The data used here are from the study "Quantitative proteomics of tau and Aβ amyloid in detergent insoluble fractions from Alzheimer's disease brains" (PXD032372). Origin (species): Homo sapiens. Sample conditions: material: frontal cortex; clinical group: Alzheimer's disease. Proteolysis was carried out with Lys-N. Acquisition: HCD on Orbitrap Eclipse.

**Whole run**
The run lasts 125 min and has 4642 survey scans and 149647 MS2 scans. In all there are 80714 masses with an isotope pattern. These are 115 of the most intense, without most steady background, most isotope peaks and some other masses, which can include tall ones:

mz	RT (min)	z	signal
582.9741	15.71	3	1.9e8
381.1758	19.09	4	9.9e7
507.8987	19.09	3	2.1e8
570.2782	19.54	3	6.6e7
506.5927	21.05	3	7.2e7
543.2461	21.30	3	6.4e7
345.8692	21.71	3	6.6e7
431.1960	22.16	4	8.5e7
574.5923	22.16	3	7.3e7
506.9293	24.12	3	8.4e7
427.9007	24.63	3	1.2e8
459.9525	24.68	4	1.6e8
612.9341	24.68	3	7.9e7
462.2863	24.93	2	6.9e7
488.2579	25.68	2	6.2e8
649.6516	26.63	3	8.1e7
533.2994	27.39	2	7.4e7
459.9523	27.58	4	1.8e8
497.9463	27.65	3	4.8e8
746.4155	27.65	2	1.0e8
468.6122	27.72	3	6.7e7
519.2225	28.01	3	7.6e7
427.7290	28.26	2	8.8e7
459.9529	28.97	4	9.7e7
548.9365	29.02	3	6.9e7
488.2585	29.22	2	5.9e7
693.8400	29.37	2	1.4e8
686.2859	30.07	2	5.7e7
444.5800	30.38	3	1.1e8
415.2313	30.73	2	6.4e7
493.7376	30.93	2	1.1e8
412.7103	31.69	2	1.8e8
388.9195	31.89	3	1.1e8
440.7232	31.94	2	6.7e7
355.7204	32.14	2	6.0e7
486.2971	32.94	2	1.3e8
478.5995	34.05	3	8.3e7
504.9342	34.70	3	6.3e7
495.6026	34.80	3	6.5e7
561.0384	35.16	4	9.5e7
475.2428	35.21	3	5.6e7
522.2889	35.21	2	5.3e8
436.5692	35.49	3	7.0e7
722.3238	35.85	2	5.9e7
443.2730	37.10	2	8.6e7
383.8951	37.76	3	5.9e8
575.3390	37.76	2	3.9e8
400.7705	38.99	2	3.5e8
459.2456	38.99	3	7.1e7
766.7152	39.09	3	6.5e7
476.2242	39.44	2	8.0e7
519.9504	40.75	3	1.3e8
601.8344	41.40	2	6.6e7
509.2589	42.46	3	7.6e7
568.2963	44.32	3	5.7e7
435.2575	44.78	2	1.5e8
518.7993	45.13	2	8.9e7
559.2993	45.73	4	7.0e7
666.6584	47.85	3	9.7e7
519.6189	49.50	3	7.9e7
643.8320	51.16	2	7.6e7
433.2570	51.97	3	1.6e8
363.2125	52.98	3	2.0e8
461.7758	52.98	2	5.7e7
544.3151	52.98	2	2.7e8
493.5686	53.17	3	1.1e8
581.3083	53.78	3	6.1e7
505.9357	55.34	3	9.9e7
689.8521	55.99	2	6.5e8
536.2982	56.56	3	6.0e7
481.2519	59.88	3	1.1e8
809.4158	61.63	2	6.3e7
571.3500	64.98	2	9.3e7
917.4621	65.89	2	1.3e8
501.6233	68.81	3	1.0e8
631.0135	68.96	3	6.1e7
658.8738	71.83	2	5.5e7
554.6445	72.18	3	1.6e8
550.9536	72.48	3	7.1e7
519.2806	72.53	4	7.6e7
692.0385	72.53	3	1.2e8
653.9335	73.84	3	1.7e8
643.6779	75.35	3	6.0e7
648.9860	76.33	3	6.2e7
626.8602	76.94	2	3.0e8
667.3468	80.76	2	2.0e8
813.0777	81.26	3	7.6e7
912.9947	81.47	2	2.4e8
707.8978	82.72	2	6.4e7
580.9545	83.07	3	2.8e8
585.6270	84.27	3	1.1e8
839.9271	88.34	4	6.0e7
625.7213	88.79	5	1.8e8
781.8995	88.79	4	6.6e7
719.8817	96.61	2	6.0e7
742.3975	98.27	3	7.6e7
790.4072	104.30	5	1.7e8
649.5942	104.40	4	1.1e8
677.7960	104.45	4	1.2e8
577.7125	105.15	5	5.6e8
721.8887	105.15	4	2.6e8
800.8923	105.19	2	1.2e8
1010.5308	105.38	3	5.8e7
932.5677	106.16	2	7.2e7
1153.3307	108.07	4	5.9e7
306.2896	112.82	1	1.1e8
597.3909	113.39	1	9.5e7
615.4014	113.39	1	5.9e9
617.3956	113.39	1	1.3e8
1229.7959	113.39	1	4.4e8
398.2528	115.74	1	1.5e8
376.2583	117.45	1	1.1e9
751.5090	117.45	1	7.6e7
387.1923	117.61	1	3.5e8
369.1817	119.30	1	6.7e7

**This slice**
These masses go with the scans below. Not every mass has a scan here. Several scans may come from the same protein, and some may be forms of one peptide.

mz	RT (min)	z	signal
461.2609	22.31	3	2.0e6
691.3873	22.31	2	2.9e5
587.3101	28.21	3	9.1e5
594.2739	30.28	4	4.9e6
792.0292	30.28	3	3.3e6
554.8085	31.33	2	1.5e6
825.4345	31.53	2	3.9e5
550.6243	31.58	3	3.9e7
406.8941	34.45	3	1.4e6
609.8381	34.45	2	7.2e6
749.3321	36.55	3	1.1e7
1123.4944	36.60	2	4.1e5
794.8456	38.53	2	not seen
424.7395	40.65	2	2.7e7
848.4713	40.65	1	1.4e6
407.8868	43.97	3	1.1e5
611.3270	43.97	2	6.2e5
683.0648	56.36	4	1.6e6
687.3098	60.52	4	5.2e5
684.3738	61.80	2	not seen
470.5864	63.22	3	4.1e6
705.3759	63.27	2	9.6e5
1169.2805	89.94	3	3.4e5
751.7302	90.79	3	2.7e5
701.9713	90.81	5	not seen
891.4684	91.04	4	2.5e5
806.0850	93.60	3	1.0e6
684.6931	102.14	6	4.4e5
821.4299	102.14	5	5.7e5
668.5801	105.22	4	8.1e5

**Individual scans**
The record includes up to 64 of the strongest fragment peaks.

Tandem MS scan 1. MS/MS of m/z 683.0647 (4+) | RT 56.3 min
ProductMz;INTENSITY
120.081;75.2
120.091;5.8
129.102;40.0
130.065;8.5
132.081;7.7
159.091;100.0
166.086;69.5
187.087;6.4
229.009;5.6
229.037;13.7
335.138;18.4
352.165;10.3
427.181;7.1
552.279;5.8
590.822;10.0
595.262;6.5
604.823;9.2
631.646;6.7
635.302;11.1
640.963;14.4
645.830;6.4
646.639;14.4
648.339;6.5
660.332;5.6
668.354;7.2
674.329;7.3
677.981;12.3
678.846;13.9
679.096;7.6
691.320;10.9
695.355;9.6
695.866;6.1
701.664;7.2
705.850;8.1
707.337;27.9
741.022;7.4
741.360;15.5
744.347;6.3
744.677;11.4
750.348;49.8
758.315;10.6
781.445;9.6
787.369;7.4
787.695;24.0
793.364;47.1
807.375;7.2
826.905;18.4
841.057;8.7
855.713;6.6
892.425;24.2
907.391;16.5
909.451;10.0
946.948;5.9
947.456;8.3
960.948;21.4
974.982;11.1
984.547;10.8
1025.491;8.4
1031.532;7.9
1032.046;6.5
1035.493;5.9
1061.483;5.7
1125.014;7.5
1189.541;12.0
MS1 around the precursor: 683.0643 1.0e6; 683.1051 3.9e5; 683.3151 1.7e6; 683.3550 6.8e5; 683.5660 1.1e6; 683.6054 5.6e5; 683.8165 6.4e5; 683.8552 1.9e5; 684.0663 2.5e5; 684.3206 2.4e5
Shortlist: {"KEIRSQLESHSDQNMHQAEEWF": 0.99}
Source protein: Neurofilament medium polypeptide (NEFM, P07197)
Peak assignments: imm(F) = 120.081, imm(W) = 159.091, y1 = 166.086, y2 = 352.165, b10++ = 604.823, b16+++ = 640.963, b11++ = 648.339, b12++ = 705.850, b18+++ = 707.337, b19+++ = 750.348, b20+++ = 793.364, b14++ = 826.905, b15++ = 892.425, b16++ = 960.948, b8 = 984.547, b19++ = 1125.014, b20++ = 1189.541

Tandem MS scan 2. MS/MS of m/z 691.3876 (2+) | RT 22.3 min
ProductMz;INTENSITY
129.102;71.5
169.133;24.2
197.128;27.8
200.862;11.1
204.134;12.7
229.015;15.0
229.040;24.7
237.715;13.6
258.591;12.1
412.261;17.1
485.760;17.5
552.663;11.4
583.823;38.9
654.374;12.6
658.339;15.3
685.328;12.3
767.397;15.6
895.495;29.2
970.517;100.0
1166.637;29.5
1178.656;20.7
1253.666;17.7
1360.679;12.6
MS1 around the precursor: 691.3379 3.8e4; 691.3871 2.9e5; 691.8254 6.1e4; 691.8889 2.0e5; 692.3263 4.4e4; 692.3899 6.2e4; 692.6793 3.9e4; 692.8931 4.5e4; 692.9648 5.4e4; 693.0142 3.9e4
Shortlist: {"KSPVPKSPVEEKG": 0.90}
Source protein: Neurofilament medium polypeptide (NEFM, P07197)
Peak assignments: int. PV-CO = 169.133, int. PV = 197.128, y2 = 204.134, b4 = 412.261, y9++ = 485.760, y11++ = 583.823, y6 = 658.339, y9 = 970.517, y11 = 1166.637, b11 = 1178.656, y12 = 1253.666

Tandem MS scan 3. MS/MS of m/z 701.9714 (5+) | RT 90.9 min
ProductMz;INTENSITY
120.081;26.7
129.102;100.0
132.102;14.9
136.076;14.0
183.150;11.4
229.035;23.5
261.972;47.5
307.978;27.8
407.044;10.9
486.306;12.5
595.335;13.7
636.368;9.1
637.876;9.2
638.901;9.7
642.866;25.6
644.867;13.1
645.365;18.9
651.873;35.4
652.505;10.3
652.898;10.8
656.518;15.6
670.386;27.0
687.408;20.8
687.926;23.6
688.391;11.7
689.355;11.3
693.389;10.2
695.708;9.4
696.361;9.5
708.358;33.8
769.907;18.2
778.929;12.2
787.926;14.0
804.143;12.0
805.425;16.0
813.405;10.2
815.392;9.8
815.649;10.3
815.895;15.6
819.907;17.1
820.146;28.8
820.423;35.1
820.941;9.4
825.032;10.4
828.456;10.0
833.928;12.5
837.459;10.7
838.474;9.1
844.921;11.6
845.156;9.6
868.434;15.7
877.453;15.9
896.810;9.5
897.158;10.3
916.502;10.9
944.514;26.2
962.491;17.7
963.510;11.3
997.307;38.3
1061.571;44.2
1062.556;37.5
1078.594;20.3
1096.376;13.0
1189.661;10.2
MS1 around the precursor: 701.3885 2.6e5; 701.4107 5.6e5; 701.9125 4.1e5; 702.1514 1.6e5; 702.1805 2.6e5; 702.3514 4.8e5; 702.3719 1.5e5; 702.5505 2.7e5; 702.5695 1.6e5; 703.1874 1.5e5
Shortlist: {"KLLEGEETRFSTFAGSITGPLYTHRPPITISS": 0.60}
Source protein: Neurofilament medium polypeptide (NEFM, P07197), if the peptide is right
Peak assignments: imm(F) = 120.081, imm(Y) = 136.076, b6 = 670.386, b13++ = 769.907, b14++ = 805.425, b15++ = 833.928, b16++ = 877.453

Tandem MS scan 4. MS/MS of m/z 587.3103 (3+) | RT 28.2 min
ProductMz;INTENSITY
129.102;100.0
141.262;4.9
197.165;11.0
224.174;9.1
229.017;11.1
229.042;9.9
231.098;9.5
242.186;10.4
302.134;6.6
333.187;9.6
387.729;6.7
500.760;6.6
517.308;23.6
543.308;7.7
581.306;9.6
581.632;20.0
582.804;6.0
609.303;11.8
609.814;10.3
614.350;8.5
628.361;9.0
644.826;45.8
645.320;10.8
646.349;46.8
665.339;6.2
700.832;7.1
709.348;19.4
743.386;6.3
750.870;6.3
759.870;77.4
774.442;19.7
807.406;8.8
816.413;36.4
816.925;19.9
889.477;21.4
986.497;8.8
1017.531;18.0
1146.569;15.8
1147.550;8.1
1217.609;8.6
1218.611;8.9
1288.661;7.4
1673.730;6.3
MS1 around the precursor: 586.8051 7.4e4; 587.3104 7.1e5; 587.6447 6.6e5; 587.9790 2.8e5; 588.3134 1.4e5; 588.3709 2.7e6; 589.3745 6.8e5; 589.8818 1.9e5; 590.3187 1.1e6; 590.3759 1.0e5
Shortlist: {"KLTEAAEQN(+0.98)KEAIRSA": 0.98}
Source protein: Neurofilament medium polypeptide (NEFM, P07197)
Peak assignments: b2-H2O = 224.174, int. TE = 231.098, b2 = 242.186, int. TEA = 302.134, y3 = 333.187, y7++ = 387.729, y9-NH3++ = 500.760, y5 = 517.308, b5 = 543.308, precursor-H2O+++ = 581.306, precursor-NH3+++ = 581.632, y11++ = 609.303, b6 = 614.350, y12++ = 644.826, y6 = 646.349, y13-NH3++ = 700.832, y13++ = 709.348, b7 = 743.386, y14-H2O++ = 750.870, y14++ = 759.870, y7 = 774.442, y15-H2O++ = 807.406, y15++ = 816.413, y8 = 889.477, y9 = 1017.531, y10 = 1146.569, y11 = 1217.609, y11 iso1 = 1218.611, y12 = 1288.661

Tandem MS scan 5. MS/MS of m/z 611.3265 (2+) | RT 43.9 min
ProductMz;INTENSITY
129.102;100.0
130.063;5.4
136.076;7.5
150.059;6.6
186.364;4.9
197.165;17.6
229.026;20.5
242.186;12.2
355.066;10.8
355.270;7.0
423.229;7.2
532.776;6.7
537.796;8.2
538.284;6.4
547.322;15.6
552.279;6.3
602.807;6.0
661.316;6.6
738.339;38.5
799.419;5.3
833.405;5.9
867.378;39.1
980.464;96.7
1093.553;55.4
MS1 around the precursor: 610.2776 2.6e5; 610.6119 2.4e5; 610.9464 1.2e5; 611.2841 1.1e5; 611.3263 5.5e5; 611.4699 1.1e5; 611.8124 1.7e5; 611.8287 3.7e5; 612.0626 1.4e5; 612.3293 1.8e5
Shortlist: {"KLLEGEETRF": 0.99}
Source protein: Neurofilament medium polypeptide (NEFM, P07197) (or a close relative)
Peak assignments: b2 = 242.186, b3 = 355.270, y3 = 423.229, y4 = 552.279, precursor-NH3++ = 602.807, y6 = 738.339, b7 = 799.419, y7 = 867.378, y8 = 980.464, y9 = 1093.553

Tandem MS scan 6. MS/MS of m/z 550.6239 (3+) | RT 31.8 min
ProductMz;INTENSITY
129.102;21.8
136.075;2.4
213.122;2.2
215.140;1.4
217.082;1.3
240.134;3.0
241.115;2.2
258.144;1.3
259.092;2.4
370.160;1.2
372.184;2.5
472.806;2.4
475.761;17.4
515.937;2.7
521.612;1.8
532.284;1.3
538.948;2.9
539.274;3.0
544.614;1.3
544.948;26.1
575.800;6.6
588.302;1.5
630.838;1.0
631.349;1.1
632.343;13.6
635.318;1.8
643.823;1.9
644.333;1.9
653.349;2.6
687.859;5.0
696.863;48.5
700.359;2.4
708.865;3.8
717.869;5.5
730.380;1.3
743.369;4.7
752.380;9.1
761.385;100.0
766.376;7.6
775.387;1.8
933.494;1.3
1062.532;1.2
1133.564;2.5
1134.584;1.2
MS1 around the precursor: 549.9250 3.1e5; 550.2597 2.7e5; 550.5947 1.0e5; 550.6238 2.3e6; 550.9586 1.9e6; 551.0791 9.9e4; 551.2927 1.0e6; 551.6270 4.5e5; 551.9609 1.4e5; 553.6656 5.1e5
Shortlist: {"KEEIAEYRRQLQS": 0.99}
Source protein: Neurofilament medium polypeptide (NEFM, P07197)
Peak assignments: imm(Y) = 136.075, y2-NH3 = 217.082, b2-H2O = 240.134, b2-NH3 = 241.115, b2 = 258.144, int. EE = 259.092, b3-NH3 = 370.160, y7++ = 475.761, precursor-NH3+++ = 544.948, y9++ = 575.800, y5 = 631.349, y10++ = 632.343, b10-NH3++ = 643.823, y11-H2O++ = 687.859, y11++ = 696.863, y12-H2O++ = 752.380, y12++ = 761.385, y7-NH3 = 933.494, y8-NH3 = 1062.532, y9-NH3 = 1133.564

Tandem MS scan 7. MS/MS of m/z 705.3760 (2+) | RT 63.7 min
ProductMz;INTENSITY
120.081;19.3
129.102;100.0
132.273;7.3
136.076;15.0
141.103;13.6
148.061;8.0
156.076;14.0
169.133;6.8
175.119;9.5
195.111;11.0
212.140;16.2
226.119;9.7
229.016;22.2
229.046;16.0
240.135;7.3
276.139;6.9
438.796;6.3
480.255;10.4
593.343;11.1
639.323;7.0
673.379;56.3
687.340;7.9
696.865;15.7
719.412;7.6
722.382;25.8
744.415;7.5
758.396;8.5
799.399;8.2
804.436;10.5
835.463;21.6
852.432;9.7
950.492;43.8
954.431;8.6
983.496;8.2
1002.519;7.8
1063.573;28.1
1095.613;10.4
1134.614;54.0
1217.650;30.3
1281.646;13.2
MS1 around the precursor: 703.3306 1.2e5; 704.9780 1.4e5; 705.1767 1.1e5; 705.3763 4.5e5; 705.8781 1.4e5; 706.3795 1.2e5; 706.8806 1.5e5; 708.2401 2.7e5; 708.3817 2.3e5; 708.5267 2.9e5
Shortlist: {"KM(+15.99)ALDIEIAAYR": 0.99}
Source protein: Neurofilament medium polypeptide (NEFM, P07197) (or a close relative)
Peak assignments: imm(Y) = 136.076, y1 = 175.119, b2-CH4SO = 212.140, b2 = 276.139, y4 = 480.255, y5 = 593.343, precursor-CH4SO++ = 673.379, precursor-NH3++ = 696.865, y6 = 722.382, b7-H2O = 799.399, y7 = 835.463, y8 = 950.492, y9 = 1063.573, y10 = 1134.614, y11-CH4SO = 1217.650, y11 = 1281.646

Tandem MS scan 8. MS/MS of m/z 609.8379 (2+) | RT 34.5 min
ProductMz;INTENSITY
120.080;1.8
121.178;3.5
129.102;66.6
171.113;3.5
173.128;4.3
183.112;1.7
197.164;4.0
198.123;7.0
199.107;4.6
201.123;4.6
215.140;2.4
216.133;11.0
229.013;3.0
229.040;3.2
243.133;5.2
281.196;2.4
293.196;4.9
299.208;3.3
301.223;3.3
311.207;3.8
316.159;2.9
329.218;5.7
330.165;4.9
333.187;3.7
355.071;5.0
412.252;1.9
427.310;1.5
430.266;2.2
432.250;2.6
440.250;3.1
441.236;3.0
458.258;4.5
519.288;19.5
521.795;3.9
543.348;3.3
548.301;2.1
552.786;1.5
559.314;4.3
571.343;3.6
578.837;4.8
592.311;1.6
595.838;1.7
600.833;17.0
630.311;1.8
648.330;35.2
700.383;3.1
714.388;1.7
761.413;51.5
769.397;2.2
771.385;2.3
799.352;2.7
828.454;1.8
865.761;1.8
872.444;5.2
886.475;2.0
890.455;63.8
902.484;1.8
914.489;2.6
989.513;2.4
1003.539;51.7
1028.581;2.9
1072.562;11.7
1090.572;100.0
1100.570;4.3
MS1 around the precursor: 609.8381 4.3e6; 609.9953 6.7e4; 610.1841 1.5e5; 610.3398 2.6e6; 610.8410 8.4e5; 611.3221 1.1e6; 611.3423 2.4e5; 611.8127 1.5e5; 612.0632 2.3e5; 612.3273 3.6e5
Shortlist: {"KSIELESVRGT": 0.99}
Source protein: Neurofilament medium polypeptide (NEFM, P07197)
Peak assignments: int. SI-CO = 173.128, int. SI-H2O = 183.112, b2-H2O = 198.123, b2-NH3 = 199.107, int. SI = 201.123, int. IE-CO = 215.140, b2 = 216.133, int. IE = 243.133, a3 = 301.223, b3-H2O = 311.207, y3-NH3 = 316.159, b3 = 329.218, int. SIE = 330.165, y3 = 333.187, a4 = 430.266, b4-H2O = 440.250, b4-NH3 = 441.236, b4 = 458.258, y5 = 519.288, b9++ = 521.795, a5 = 543.348, b5 = 571.343, precursor-H2O++ = 600.833, y6-H2O = 630.311, y6 = 648.330, b6 = 700.383, y7 = 761.413, y8-H2O = 872.444, y8 = 890.455, y9 = 1003.539, y10-H2O = 1072.562, y10 = 1090.572

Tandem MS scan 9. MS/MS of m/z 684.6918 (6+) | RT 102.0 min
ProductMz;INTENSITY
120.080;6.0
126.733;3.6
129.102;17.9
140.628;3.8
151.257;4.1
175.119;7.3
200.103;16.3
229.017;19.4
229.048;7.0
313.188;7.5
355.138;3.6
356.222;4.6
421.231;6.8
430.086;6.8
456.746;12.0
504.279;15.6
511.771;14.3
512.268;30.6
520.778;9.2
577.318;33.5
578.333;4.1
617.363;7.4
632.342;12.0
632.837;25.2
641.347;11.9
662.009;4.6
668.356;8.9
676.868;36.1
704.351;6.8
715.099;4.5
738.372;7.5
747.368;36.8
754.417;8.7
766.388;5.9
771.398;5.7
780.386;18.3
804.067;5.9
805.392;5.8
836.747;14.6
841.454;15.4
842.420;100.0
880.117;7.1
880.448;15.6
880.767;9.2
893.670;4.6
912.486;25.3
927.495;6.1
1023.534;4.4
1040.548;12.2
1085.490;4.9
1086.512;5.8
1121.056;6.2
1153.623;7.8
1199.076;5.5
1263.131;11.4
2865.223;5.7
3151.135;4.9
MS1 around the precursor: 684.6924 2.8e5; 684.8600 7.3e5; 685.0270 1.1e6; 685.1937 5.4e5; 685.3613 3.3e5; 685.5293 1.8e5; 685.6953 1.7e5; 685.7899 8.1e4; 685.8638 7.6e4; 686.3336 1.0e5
Shortlist: {"KVQSLQDEVAFLRSNHEEEVADLLAQIQASHITVER": 0.90}
Source protein: Neurofilament medium polypeptide (NEFM, P07197)
Peak assignments: imm(F) = 120.080, y1 = 175.119, int. AQ = 200.103, int. LAQ = 313.188, b3 = 356.222, y7++ = 421.231, y8++ = 456.746, y4 = 504.279, y9-H2O++ = 511.771, y9-NH3++ = 512.268, y9++ = 520.778, y10++ = 577.318, y5 = 617.363, y11-H2O++ = 632.342, y11-NH3++ = 632.837, y11++ = 641.347, y12-NH3++ = 668.356, y12++ = 676.868, b18+++ = 704.351, b19+++ = 747.368, y6 = 754.417, b20+++ = 780.386, b21+++ = 804.067, y7 = 841.454, b22+++ = 842.420, b23+++ = 880.117, b23+++ iso1 = 880.448, y8 = 912.486, y9-NH3 = 1023.534, y9 = 1040.548, y10 = 1153.623, b22++ = 1263.131

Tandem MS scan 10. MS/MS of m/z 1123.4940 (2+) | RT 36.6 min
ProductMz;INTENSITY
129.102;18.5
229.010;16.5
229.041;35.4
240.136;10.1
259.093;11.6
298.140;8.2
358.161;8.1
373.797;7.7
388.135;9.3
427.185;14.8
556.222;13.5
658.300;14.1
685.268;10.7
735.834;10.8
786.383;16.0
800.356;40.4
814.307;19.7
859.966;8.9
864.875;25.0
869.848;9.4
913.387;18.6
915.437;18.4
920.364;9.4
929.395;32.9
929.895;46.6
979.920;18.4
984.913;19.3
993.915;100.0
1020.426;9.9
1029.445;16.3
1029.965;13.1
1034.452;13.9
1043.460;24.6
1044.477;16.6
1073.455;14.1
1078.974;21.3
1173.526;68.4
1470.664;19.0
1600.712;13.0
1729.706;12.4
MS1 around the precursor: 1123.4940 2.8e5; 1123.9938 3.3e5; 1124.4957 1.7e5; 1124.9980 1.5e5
Shortlist: {"KEAAEEKEEEPEAEEEEVAA": 0.99}
Source protein: Neurofilament medium polypeptide (NEFM, P07197)
Peak assignments: b2-H2O = 240.136, int. EE = 259.093, int. PEA = 298.140, int. EEV = 358.161, int. EEE = 388.135, int. EPEA = 427.185, int. PEAEE = 556.222, b6 = 658.300, int. PEAEEE = 685.268, b13++ = 735.834, b14++ = 800.356, b15++ = 864.875, b8 = 915.437, b16++ = 929.395, b16++ iso1 = 929.895, b17-H2O++ = 984.913, b17++ = 993.915, b18-H2O++ = 1034.452, b18++ = 1043.460, b9 = 1044.477, y10 = 1073.455, b19++ = 1078.974, b10 = 1173.526, b13 = 1470.664

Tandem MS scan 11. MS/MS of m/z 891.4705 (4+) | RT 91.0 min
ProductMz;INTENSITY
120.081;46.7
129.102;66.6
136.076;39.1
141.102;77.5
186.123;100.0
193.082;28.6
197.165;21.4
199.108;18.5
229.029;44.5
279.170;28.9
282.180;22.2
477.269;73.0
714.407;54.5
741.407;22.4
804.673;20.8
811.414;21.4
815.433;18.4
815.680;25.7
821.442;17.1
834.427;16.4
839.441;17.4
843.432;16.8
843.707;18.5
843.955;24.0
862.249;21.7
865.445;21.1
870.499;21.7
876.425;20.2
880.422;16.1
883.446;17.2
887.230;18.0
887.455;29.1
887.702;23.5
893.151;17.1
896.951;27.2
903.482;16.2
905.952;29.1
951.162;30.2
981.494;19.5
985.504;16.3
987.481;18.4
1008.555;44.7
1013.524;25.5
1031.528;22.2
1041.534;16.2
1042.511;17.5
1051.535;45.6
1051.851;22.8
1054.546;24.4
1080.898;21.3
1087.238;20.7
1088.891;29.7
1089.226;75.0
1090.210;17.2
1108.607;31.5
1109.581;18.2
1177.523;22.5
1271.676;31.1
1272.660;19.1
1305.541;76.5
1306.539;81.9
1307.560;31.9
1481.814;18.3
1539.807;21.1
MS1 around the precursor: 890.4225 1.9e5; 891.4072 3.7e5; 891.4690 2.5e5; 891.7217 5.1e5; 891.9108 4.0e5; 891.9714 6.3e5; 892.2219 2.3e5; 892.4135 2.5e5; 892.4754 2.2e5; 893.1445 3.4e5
Shortlist: unassigned

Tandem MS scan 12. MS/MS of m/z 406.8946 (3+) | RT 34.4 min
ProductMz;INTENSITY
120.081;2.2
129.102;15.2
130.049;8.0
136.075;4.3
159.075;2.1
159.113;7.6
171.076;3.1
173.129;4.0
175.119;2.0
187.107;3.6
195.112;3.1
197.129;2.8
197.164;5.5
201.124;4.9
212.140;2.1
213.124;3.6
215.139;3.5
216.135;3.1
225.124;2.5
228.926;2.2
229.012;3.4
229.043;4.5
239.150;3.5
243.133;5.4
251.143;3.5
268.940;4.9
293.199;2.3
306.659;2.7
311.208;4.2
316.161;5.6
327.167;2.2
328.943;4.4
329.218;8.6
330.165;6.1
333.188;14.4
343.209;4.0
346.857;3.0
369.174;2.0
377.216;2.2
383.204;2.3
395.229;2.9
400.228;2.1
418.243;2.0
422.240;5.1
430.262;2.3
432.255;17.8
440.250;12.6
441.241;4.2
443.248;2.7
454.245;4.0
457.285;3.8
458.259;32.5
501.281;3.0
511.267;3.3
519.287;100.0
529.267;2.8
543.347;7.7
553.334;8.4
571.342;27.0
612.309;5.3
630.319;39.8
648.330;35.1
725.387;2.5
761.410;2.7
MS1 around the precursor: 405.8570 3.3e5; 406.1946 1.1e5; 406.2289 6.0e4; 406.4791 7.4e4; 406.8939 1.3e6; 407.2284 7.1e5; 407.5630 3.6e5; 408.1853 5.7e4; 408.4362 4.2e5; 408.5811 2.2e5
Same neutral mass as scan 8, in a different charge state and at about the same time. Recurring here: scan 8's b2, b3, b4, b5, y3, y5, y6 and y7.
Shortlist: {"KSIELESVRGT": 0.99}
Source protein: Neurofilament medium polypeptide (NEFM, P07197)
Peak assignments: y2-H2O = 159.075, int. SV-CO = 159.113, int. SI-CO = 173.129, int. SV = 187.107, int. SI = 201.124, int. IE-CO = 215.139, b2 = 216.135, int. IE-H2O = 225.124, int. IE = 243.133, y5-H2O++ = 251.143, b3-H2O = 311.208, y3-NH3 = 316.161, b3 = 329.218, int. SIE = 330.165, y3 = 333.188, int. SVR = 343.209, int. SVRG = 400.228, a4 = 430.262, y4 = 432.255, b4-H2O = 440.250, int. SIEL = 443.248, b4 = 458.259, y5-H2O = 501.281, y5 = 519.287, a5 = 543.347, b5-H2O = 553.334, b5 = 571.342, y6-H2O = 630.319, y6 = 648.330, y7 = 761.410

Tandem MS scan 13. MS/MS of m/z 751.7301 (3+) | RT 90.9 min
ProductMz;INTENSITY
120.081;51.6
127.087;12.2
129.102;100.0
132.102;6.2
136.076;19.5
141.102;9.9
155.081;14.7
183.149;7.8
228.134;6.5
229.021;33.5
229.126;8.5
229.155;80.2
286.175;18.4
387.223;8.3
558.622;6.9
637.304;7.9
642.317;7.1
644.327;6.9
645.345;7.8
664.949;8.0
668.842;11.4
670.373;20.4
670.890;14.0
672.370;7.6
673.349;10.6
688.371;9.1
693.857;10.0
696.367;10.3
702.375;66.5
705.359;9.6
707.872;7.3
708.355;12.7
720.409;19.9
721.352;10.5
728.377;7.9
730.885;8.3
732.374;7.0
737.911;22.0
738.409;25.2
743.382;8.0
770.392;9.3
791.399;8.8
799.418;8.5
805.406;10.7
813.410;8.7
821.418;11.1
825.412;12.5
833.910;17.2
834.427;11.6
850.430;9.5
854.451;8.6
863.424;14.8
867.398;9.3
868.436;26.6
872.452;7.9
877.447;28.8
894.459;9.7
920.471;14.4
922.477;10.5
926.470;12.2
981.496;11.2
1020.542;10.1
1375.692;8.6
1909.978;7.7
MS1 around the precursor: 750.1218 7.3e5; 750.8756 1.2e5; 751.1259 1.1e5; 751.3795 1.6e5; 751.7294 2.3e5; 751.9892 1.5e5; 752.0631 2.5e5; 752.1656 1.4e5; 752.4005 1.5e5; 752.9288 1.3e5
Shortlist: {"KLLEGEETRFSTFAGSITGPL": 0.99}
Source protein: Neurofilament medium polypeptide (NEFM, P07197)
Peak assignments: imm(F) = 120.081, y1 = 132.102, y2 = 229.155, y3 = 286.175, y4 = 387.223, y13-NH3++ = 668.842, b6 = 670.373, b12++ = 696.367, b7 = 799.418, b14++ = 805.406, b15-NH3++ = 825.412, b15++ = 833.910, b16-H2O++ = 868.436, b16++ = 877.447

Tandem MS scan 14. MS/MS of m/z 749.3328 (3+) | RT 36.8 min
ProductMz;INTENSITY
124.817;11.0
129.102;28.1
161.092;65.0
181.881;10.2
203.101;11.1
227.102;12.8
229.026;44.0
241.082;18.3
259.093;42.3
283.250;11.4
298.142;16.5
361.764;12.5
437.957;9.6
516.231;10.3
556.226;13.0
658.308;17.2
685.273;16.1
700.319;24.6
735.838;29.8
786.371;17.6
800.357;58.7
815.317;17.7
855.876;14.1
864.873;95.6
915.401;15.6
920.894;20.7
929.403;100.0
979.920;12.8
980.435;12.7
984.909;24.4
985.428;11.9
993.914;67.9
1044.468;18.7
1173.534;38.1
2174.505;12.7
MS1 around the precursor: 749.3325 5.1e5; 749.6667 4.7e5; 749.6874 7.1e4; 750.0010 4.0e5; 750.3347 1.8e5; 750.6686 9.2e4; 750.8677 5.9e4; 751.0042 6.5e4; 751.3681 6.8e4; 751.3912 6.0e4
The same neutral mass as scan 10, in a different charge state and at about the same time. Recurring here: scan 10's b6, b10, b13++, b14++, b15++, b16++ and b17++.
Shortlist: {"KEAAEEKEEEPEAEEEEVAA": 0.99}
Source protein: Neurofilament medium polypeptide (NEFM, P07197)
Peak assignments: y2 = 161.092, int. EP = 227.102, int. EE-H2O = 241.082, int. EE = 259.093, int. PEA = 298.142, int. EEKE = 516.231, int. PEAEE = 556.226, b6 = 658.308, int. PEAEEE = 685.273, b12++ = 700.319, b13++ = 735.838, b14++ = 800.357, b15-H2O++ = 855.876, b15++ = 864.873, b16-NH3++ = 920.894, b16++ = 929.403, b17-H2O++ = 984.909, b17++ = 993.914, b10 = 1173.534

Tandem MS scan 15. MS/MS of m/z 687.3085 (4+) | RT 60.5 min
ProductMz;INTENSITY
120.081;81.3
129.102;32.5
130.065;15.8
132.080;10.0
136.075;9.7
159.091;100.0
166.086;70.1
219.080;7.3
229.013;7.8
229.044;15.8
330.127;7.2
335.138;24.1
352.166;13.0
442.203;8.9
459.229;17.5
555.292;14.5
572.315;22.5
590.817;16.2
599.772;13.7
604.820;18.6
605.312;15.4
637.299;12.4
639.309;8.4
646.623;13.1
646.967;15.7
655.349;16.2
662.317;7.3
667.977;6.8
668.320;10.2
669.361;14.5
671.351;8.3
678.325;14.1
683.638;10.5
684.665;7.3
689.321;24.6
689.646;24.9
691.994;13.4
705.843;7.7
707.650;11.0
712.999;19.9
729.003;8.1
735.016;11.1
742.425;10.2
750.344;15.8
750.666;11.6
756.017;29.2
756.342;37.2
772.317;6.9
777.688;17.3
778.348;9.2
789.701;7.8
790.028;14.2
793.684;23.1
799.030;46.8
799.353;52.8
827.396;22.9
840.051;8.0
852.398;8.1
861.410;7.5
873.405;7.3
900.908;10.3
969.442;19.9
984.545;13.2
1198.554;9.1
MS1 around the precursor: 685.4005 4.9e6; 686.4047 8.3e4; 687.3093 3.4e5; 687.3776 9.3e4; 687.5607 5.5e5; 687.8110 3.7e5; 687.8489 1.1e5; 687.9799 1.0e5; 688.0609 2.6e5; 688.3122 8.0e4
Against scan 1, this peptide measures about 16.98 Da heavier. Shared peaks include that scan's b8, b10++, b12++, y1 and y2. Shifted by that mass, divided by the ion's charge: that scan's b15++ to 900.908, b16++ to 969.442, b16+++ to 646.623, b18+++ to 712.999, b19+++ to 756.017.
Shortlist: {"KEIRSQLESHSDQN(+0.98)M(+15.99)HQAEEWF": 0.75, "KEIRSQLESHSDQ(+0.98)NM(+15.99)HQAEEWF": 0.20}
Too few site-determining ions to place the modification firmly.
Source protein: Neurofilament medium polypeptide (NEFM, P07197)
Peak assignments for the first candidate: imm(F) = 120.081, imm(W) = 159.091, y1 = 166.086, int. AEE = 330.127, y2 = 352.166, b10++ = 604.820, b16+++ = 646.623, b17+++ = 689.321, b12++ = 705.843, b18+++ = 712.999, b6 = 742.425, b19+++ = 756.017, b20+++ = 799.030, b14++ = 827.396, b15++ = 900.908, b16++ = 969.442, b8 = 984.545

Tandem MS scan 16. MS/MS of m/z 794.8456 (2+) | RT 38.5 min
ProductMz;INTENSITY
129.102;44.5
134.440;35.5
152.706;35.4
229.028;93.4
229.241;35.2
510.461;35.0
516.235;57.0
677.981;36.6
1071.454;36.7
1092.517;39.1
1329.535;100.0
Shortlist: {"KEEEPEAEEEEVAA": 0.60}
Source protein: Neurofilament medium polypeptide (NEFM, P07197), if the peptide is right
Peak assignments: b4 = 516.235, b9 = 1071.454, b11 = 1329.535

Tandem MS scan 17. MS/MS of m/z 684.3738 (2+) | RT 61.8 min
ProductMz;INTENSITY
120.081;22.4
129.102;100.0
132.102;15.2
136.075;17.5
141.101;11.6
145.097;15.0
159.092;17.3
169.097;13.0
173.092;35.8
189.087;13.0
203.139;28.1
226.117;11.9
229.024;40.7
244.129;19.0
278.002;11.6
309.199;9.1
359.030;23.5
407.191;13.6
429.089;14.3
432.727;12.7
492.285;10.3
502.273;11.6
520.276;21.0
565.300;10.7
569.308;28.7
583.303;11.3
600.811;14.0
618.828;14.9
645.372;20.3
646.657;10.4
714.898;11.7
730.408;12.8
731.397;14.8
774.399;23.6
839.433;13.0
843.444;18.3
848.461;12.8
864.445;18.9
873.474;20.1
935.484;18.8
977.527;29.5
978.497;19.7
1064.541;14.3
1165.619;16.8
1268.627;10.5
Shortlist: {"KDYLKTDISTAL": 0.99}
Source protein: Neurofilament medium polypeptide (NEFM, P07197)
Peak assignments: y1 = 132.102, imm(Y) = 136.075, y2 = 203.139, b2-H2O = 226.117, b2 = 244.129, b3 = 407.191, b7++ = 432.727, a4 = 492.285, b4-H2O = 502.273, b4 = 520.276, b10++ = 583.303, b11++ = 618.828, y8 = 848.461, b7 = 864.445, b8 = 977.527, b10 = 1165.619

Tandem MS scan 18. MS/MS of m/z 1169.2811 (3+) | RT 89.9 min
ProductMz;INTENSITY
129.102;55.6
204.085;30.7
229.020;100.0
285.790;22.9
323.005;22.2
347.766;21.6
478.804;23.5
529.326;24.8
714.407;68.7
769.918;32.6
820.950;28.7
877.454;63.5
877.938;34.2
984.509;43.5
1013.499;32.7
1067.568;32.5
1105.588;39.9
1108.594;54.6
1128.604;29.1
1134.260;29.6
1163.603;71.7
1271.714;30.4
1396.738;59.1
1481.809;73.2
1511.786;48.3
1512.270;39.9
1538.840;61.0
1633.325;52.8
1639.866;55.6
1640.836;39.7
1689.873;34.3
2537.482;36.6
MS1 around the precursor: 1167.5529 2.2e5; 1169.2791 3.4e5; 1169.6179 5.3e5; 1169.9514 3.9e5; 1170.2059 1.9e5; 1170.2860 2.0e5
Compared with scan 13, the neutral mass is about 1252.65 Da heavier. The peaks in common include that scan's b16++. Shifted by that mass: scan 13's y2 to 1481.809 (y13 here), y3 to 1538.840 (y14 here), y4 to 1639.866 (y15 here).
Shortlist: {"KLLEGEETRFSTFAGSITGPLYTHRPPITISS": 0.60}
Source protein: Neurofilament medium polypeptide (NEFM, P07197), if the peptide is right
Peak assignments: y7 = 714.407, y14++ = 769.918, b16++ = 877.454, b18++ = 984.509, y10 = 1108.594, precursor-NH3+++ = 1163.603, b25++ = 1396.738, y13 = 1481.809, y28++ = 1511.786, y14 = 1538.840, y15 = 1639.866

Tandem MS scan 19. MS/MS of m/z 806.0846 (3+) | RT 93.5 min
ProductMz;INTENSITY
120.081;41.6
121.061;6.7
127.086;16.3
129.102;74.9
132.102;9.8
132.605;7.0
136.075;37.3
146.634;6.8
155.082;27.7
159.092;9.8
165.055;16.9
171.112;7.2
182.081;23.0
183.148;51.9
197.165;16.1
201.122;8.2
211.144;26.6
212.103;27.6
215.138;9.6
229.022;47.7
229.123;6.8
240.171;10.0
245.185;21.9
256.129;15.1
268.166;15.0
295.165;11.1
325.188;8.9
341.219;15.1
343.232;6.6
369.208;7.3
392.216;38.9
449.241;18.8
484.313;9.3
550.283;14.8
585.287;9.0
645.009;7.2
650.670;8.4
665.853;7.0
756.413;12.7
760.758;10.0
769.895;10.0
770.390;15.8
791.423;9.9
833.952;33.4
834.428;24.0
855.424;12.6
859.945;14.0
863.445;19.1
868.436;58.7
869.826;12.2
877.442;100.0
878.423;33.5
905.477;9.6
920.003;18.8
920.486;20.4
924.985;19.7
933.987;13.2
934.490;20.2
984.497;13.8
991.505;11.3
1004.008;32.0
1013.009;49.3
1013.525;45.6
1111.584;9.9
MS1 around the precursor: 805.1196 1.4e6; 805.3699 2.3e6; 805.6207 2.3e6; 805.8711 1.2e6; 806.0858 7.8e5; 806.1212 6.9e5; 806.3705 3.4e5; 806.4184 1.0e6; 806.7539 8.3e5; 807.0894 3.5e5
Against scan 13, this peptide measures about 163.06 Da heavier. Shared peaks include that scan's b16++. Shifted by that mass: scan 13's y1 to 295.165 (y2 here), y2 to 392.216 (y3 here), y3 to 449.241 (y4 here), y4 to 550.283 (y5 here).
Shortlist: {"KLLEGEETRFSTFAGSITGPLY": 0.90}
Source protein: Neurofilament medium polypeptide (NEFM, P07197)
Peak assignments: imm(F) = 120.081, imm(Y) = 136.075, y1 = 182.081, int. TGP = 256.129, int. GPL = 268.166, y2 = 295.165, y3 = 392.216, y4 = 449.241, b4 = 484.313, y5 = 550.283, b13++ = 769.895, b13++ iso1 = 770.390, b16-H2O++ = 868.436, b16++ = 877.442, b17-H2O++ = 924.985, b17++ = 933.987, b17++ iso1 = 934.490, b18++ = 984.497, b19-H2O++ = 1004.008, b19++ = 1013.009

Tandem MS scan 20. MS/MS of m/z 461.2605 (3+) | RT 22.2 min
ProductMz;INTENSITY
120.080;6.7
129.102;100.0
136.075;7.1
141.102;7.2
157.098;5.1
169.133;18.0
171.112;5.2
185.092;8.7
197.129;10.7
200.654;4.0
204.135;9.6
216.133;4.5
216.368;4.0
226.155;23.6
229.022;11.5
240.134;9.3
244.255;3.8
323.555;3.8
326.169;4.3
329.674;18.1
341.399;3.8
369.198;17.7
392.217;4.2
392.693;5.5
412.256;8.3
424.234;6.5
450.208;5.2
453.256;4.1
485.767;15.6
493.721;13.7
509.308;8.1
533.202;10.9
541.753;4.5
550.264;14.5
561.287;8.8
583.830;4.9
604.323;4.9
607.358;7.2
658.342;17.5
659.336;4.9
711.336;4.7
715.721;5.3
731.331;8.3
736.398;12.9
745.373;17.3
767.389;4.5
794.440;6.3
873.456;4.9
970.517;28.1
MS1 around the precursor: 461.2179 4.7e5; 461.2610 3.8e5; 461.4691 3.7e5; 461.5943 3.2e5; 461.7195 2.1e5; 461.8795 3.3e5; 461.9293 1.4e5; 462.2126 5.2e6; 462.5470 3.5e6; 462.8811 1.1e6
Same neutral mass as scan 2, at another charge and at about the same time. Recurring here: scan 2's b4, y2, y6, y9, y9++ and y11++.
Shortlist: {"KSPVPKSPVEEKG": 0.99}
Source protein: Neurofilament medium polypeptide (NEFM, P07197)
Peak assignments: b3++ = 157.098, y2 = 204.135, b2 = 216.133, int. PVE = 326.169, y6++ = 329.674, b4 = 412.256, y9++ = 485.767, b5 = 509.308, y5 = 561.287, y11++ = 583.830, y6 = 658.342, y7 = 745.373, y9 = 970.517

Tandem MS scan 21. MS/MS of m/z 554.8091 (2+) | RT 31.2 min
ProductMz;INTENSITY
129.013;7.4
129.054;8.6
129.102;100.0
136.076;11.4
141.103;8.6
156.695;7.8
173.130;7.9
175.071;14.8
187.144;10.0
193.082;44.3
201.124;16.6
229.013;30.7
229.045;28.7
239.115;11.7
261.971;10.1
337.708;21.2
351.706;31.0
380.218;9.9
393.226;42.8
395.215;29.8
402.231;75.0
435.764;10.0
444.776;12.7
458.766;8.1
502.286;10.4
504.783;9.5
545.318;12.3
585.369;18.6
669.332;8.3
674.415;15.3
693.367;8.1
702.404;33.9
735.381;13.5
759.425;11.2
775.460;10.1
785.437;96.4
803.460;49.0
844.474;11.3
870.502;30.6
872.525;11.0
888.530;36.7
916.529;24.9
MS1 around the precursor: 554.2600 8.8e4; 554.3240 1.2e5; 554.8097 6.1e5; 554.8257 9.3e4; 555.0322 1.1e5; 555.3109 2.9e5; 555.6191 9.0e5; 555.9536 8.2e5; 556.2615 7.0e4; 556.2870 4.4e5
Shortlist: {"THRPPITISS": 0.99}
Source protein: Neurofilament medium polypeptide (NEFM, P07197)
Peak assignments: int. IS-CO = 173.130, y2-H2O = 175.071, y2 = 193.082, int. IS = 201.124, b2 = 239.115, b6++ = 351.706, b7-H2O++ = 393.226, b3 = 395.215, b7++ = 402.231, y8++ = 435.764, b8++ = 458.766, b9++ = 502.286, b6 = 702.404, a7 = 775.460, b7-H2O = 785.437, b7 = 803.460, y8 = 870.502, b8 = 916.529

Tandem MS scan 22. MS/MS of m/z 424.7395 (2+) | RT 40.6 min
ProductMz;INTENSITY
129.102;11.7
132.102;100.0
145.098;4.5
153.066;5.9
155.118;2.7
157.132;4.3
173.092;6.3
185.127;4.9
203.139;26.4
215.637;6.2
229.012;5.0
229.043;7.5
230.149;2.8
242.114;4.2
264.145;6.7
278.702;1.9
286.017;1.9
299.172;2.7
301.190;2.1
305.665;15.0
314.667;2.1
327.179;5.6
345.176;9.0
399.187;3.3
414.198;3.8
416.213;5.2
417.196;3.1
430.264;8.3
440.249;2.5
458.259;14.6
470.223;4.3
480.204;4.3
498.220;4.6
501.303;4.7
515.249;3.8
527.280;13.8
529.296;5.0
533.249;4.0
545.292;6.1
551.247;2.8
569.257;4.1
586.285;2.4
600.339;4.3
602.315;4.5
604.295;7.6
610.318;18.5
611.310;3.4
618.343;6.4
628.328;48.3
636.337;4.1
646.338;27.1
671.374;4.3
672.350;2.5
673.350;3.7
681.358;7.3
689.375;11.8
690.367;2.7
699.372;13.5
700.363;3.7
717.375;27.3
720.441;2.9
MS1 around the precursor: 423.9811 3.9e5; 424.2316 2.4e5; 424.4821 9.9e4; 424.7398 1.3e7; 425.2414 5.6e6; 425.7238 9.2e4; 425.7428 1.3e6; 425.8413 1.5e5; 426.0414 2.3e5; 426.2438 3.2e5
Relative to scan 17, this peptide measures about 519.27 Da lighter. Recurring here: that scan's y1 and y2. Shifted by that mass: scan 17's b7 to 345.176 (b3 here), b8 to 458.259 (b4 here), b10 to 646.338 (b6 here).
Shortlist: {"KTDISTAL": 0.99}
Source protein: Neurofilament medium polypeptide (NEFM, P07197)
Peak assignments: y1 = 132.102, int. TA-CO = 145.098, int. TA = 173.092, y2-H2O = 185.127, y2 = 203.139, b2 = 230.149, b5-H2O++ = 264.145, b6-H2O++ = 314.667, b3 = 345.176, int. TDIS = 417.196, a4 = 430.264, b4-H2O = 440.249, b4 = 458.259, b5-H2O = 527.280, b5 = 545.292, a6 = 618.343, b6-H2O = 628.328, b6 = 646.338, b7-H2O = 699.372, b7 = 717.375

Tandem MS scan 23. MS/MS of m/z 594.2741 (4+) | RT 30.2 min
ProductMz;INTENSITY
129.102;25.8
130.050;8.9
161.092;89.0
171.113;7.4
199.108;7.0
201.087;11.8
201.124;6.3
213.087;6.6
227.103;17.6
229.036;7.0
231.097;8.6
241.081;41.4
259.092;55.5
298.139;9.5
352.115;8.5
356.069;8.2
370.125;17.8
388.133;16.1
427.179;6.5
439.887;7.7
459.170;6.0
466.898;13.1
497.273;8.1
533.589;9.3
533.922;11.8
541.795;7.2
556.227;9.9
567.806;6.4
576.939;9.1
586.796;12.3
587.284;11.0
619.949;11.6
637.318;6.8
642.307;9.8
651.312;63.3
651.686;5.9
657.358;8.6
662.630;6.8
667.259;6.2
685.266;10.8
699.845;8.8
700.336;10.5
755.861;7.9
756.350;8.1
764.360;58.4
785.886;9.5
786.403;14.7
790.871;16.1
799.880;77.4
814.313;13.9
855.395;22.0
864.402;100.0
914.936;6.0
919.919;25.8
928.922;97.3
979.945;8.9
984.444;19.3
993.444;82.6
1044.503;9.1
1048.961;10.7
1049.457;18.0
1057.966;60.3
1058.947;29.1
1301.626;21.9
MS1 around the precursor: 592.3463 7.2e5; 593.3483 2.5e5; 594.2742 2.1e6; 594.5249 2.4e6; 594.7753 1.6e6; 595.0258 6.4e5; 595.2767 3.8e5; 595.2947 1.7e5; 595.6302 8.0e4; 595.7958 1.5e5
Compared with scan 14, the neutral mass is about 128.09 Da heavier. The peaks in common include scan 14's y2. Shifted by that mass, divided by the ion's charge: that scan's b6 to 786.403 (b7 here), b10 to 1301.626 (b11 here), b12++ to 764.360 (b13++ here), b13++ to 799.880 (b14++ here), b14++ to 864.402 (b15++ here).
Shortlist: {"KKEAAEEKEEEPEAEEEEVAA": 0.99}
Source protein: Neurofilament medium polypeptide (NEFM, P07197)
Peak assignments: b2++ = 129.102, y2 = 161.092, int. VA = 171.113, int. EP-CO = 199.108, int. EA = 201.087, int. EP = 227.103, int. EE-CO = 231.097, int. EE-H2O = 241.081, int. EE = 259.092, int. PEA = 298.139, int. EEE-H2O = 370.125, int. EEE = 388.133, int. EPEA = 427.179, int. EAEE = 459.170, b12+++ = 466.898, b14+++ = 533.589, b14+++ iso1 = 533.922, int. PEAEE = 556.227, b10++ = 586.796, b11-H2O++ = 642.307, b11++ = 651.312, b6 = 657.358, b17+++ = 662.630, int. PEAEEE = 685.266, b12++ = 699.845, b13++ = 764.360, b7 = 786.403, b14-H2O++ = 790.871, b14++ = 799.880, b15-H2O++ = 855.395, b15++ = 864.402, b16-H2O++ = 919.919, b16++ = 928.922, b17-H2O++ = 984.444, b17++ = 993.444, b18-H2O++ = 1048.961, b18-NH3++ = 1049.457, b18++ = 1057.966, b11 = 1301.626

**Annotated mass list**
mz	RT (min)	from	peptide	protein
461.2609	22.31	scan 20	KSPVPKSPVEEKG	NEFM
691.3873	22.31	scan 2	KSPVPKSPVEEKG	NEFM
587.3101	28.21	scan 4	KLTEAAEQN(+0.98)KEAIRSA	NEFM
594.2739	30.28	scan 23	KKEAAEEKEEEPEAEEEEVAA	NEFM
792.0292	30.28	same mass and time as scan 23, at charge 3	KKEAAEEKEEEPEAEEEEVAA	NEFM
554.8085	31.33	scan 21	THRPPITISS	NEFM
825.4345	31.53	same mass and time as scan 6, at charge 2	KEEIAEYRRQLQS	NEFM
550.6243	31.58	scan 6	KEEIAEYRRQLQS	NEFM
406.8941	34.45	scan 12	KSIELESVRGT	NEFM
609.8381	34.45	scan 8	KSIELESVRGT	NEFM
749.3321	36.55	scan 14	KEAAEEKEEEPEAEEEEVAA	NEFM
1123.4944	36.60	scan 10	KEAAEEKEEEPEAEEEEVAA	NEFM
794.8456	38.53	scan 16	KEEEPEAEEEEVAA (uncertain)	NEFM, if the peptide is right
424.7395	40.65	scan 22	KTDISTAL	NEFM
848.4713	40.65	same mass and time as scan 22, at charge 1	KTDISTAL	NEFM
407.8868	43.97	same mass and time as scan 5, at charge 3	KLLEGEETRF	NEFM (or a close relative)
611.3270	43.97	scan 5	KLLEGEETRF	NEFM (or a close relative)
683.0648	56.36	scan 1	KEIRSQLESHSDQNMHQAEEWF	NEFM
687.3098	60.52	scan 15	KEIRSQLESHSDQN(+0.98)M(+15.99)HQAEEWF (site uncertain)	NEFM
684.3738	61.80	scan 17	KDYLKTDISTAL	NEFM
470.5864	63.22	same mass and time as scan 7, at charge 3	KM(+15.99)ALDIEIAAYR	NEFM (or a close relative)
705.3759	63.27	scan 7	KM(+15.99)ALDIEIAAYR	NEFM (or a close relative)
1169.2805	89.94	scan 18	KLLEGEETRFSTFAGSITGPLYTHRPPITISS (uncertain)	NEFM, if the peptide is right
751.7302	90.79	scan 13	KLLEGEETRFSTFAGSITGPL	NEFM
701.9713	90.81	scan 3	KLLEGEETRFSTFAGSITGPLYTHRPPITISS (uncertain)	NEFM, if the peptide is right
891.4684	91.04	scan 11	no label	-
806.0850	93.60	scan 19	KLLEGEETRFSTFAGSITGPLY	NEFM
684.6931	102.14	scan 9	KVQSLQDEVAFLRSNHEEEVADLLAQIQASHITVER	NEFM
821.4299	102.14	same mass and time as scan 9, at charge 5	KVQSLQDEVAFLRSNHEEEVADLLAQIQASHITVER	NEFM
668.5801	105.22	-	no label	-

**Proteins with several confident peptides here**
- Scans 1, 2, 4, 5, 6, 7, 8, 9, 10, 12, 13, 14, 15, 17, 19, 20, 21, 22 and 23: 15 peptides of Neurofilament medium polypeptide (NEFM, P07197). These scans cover residues 223-292, 298-337, 391-434, 488-508 and 614-626 of its 916 residues. 2 of the peptides could also come from a close relative. Scans 3, 16 and 18 may belong here too.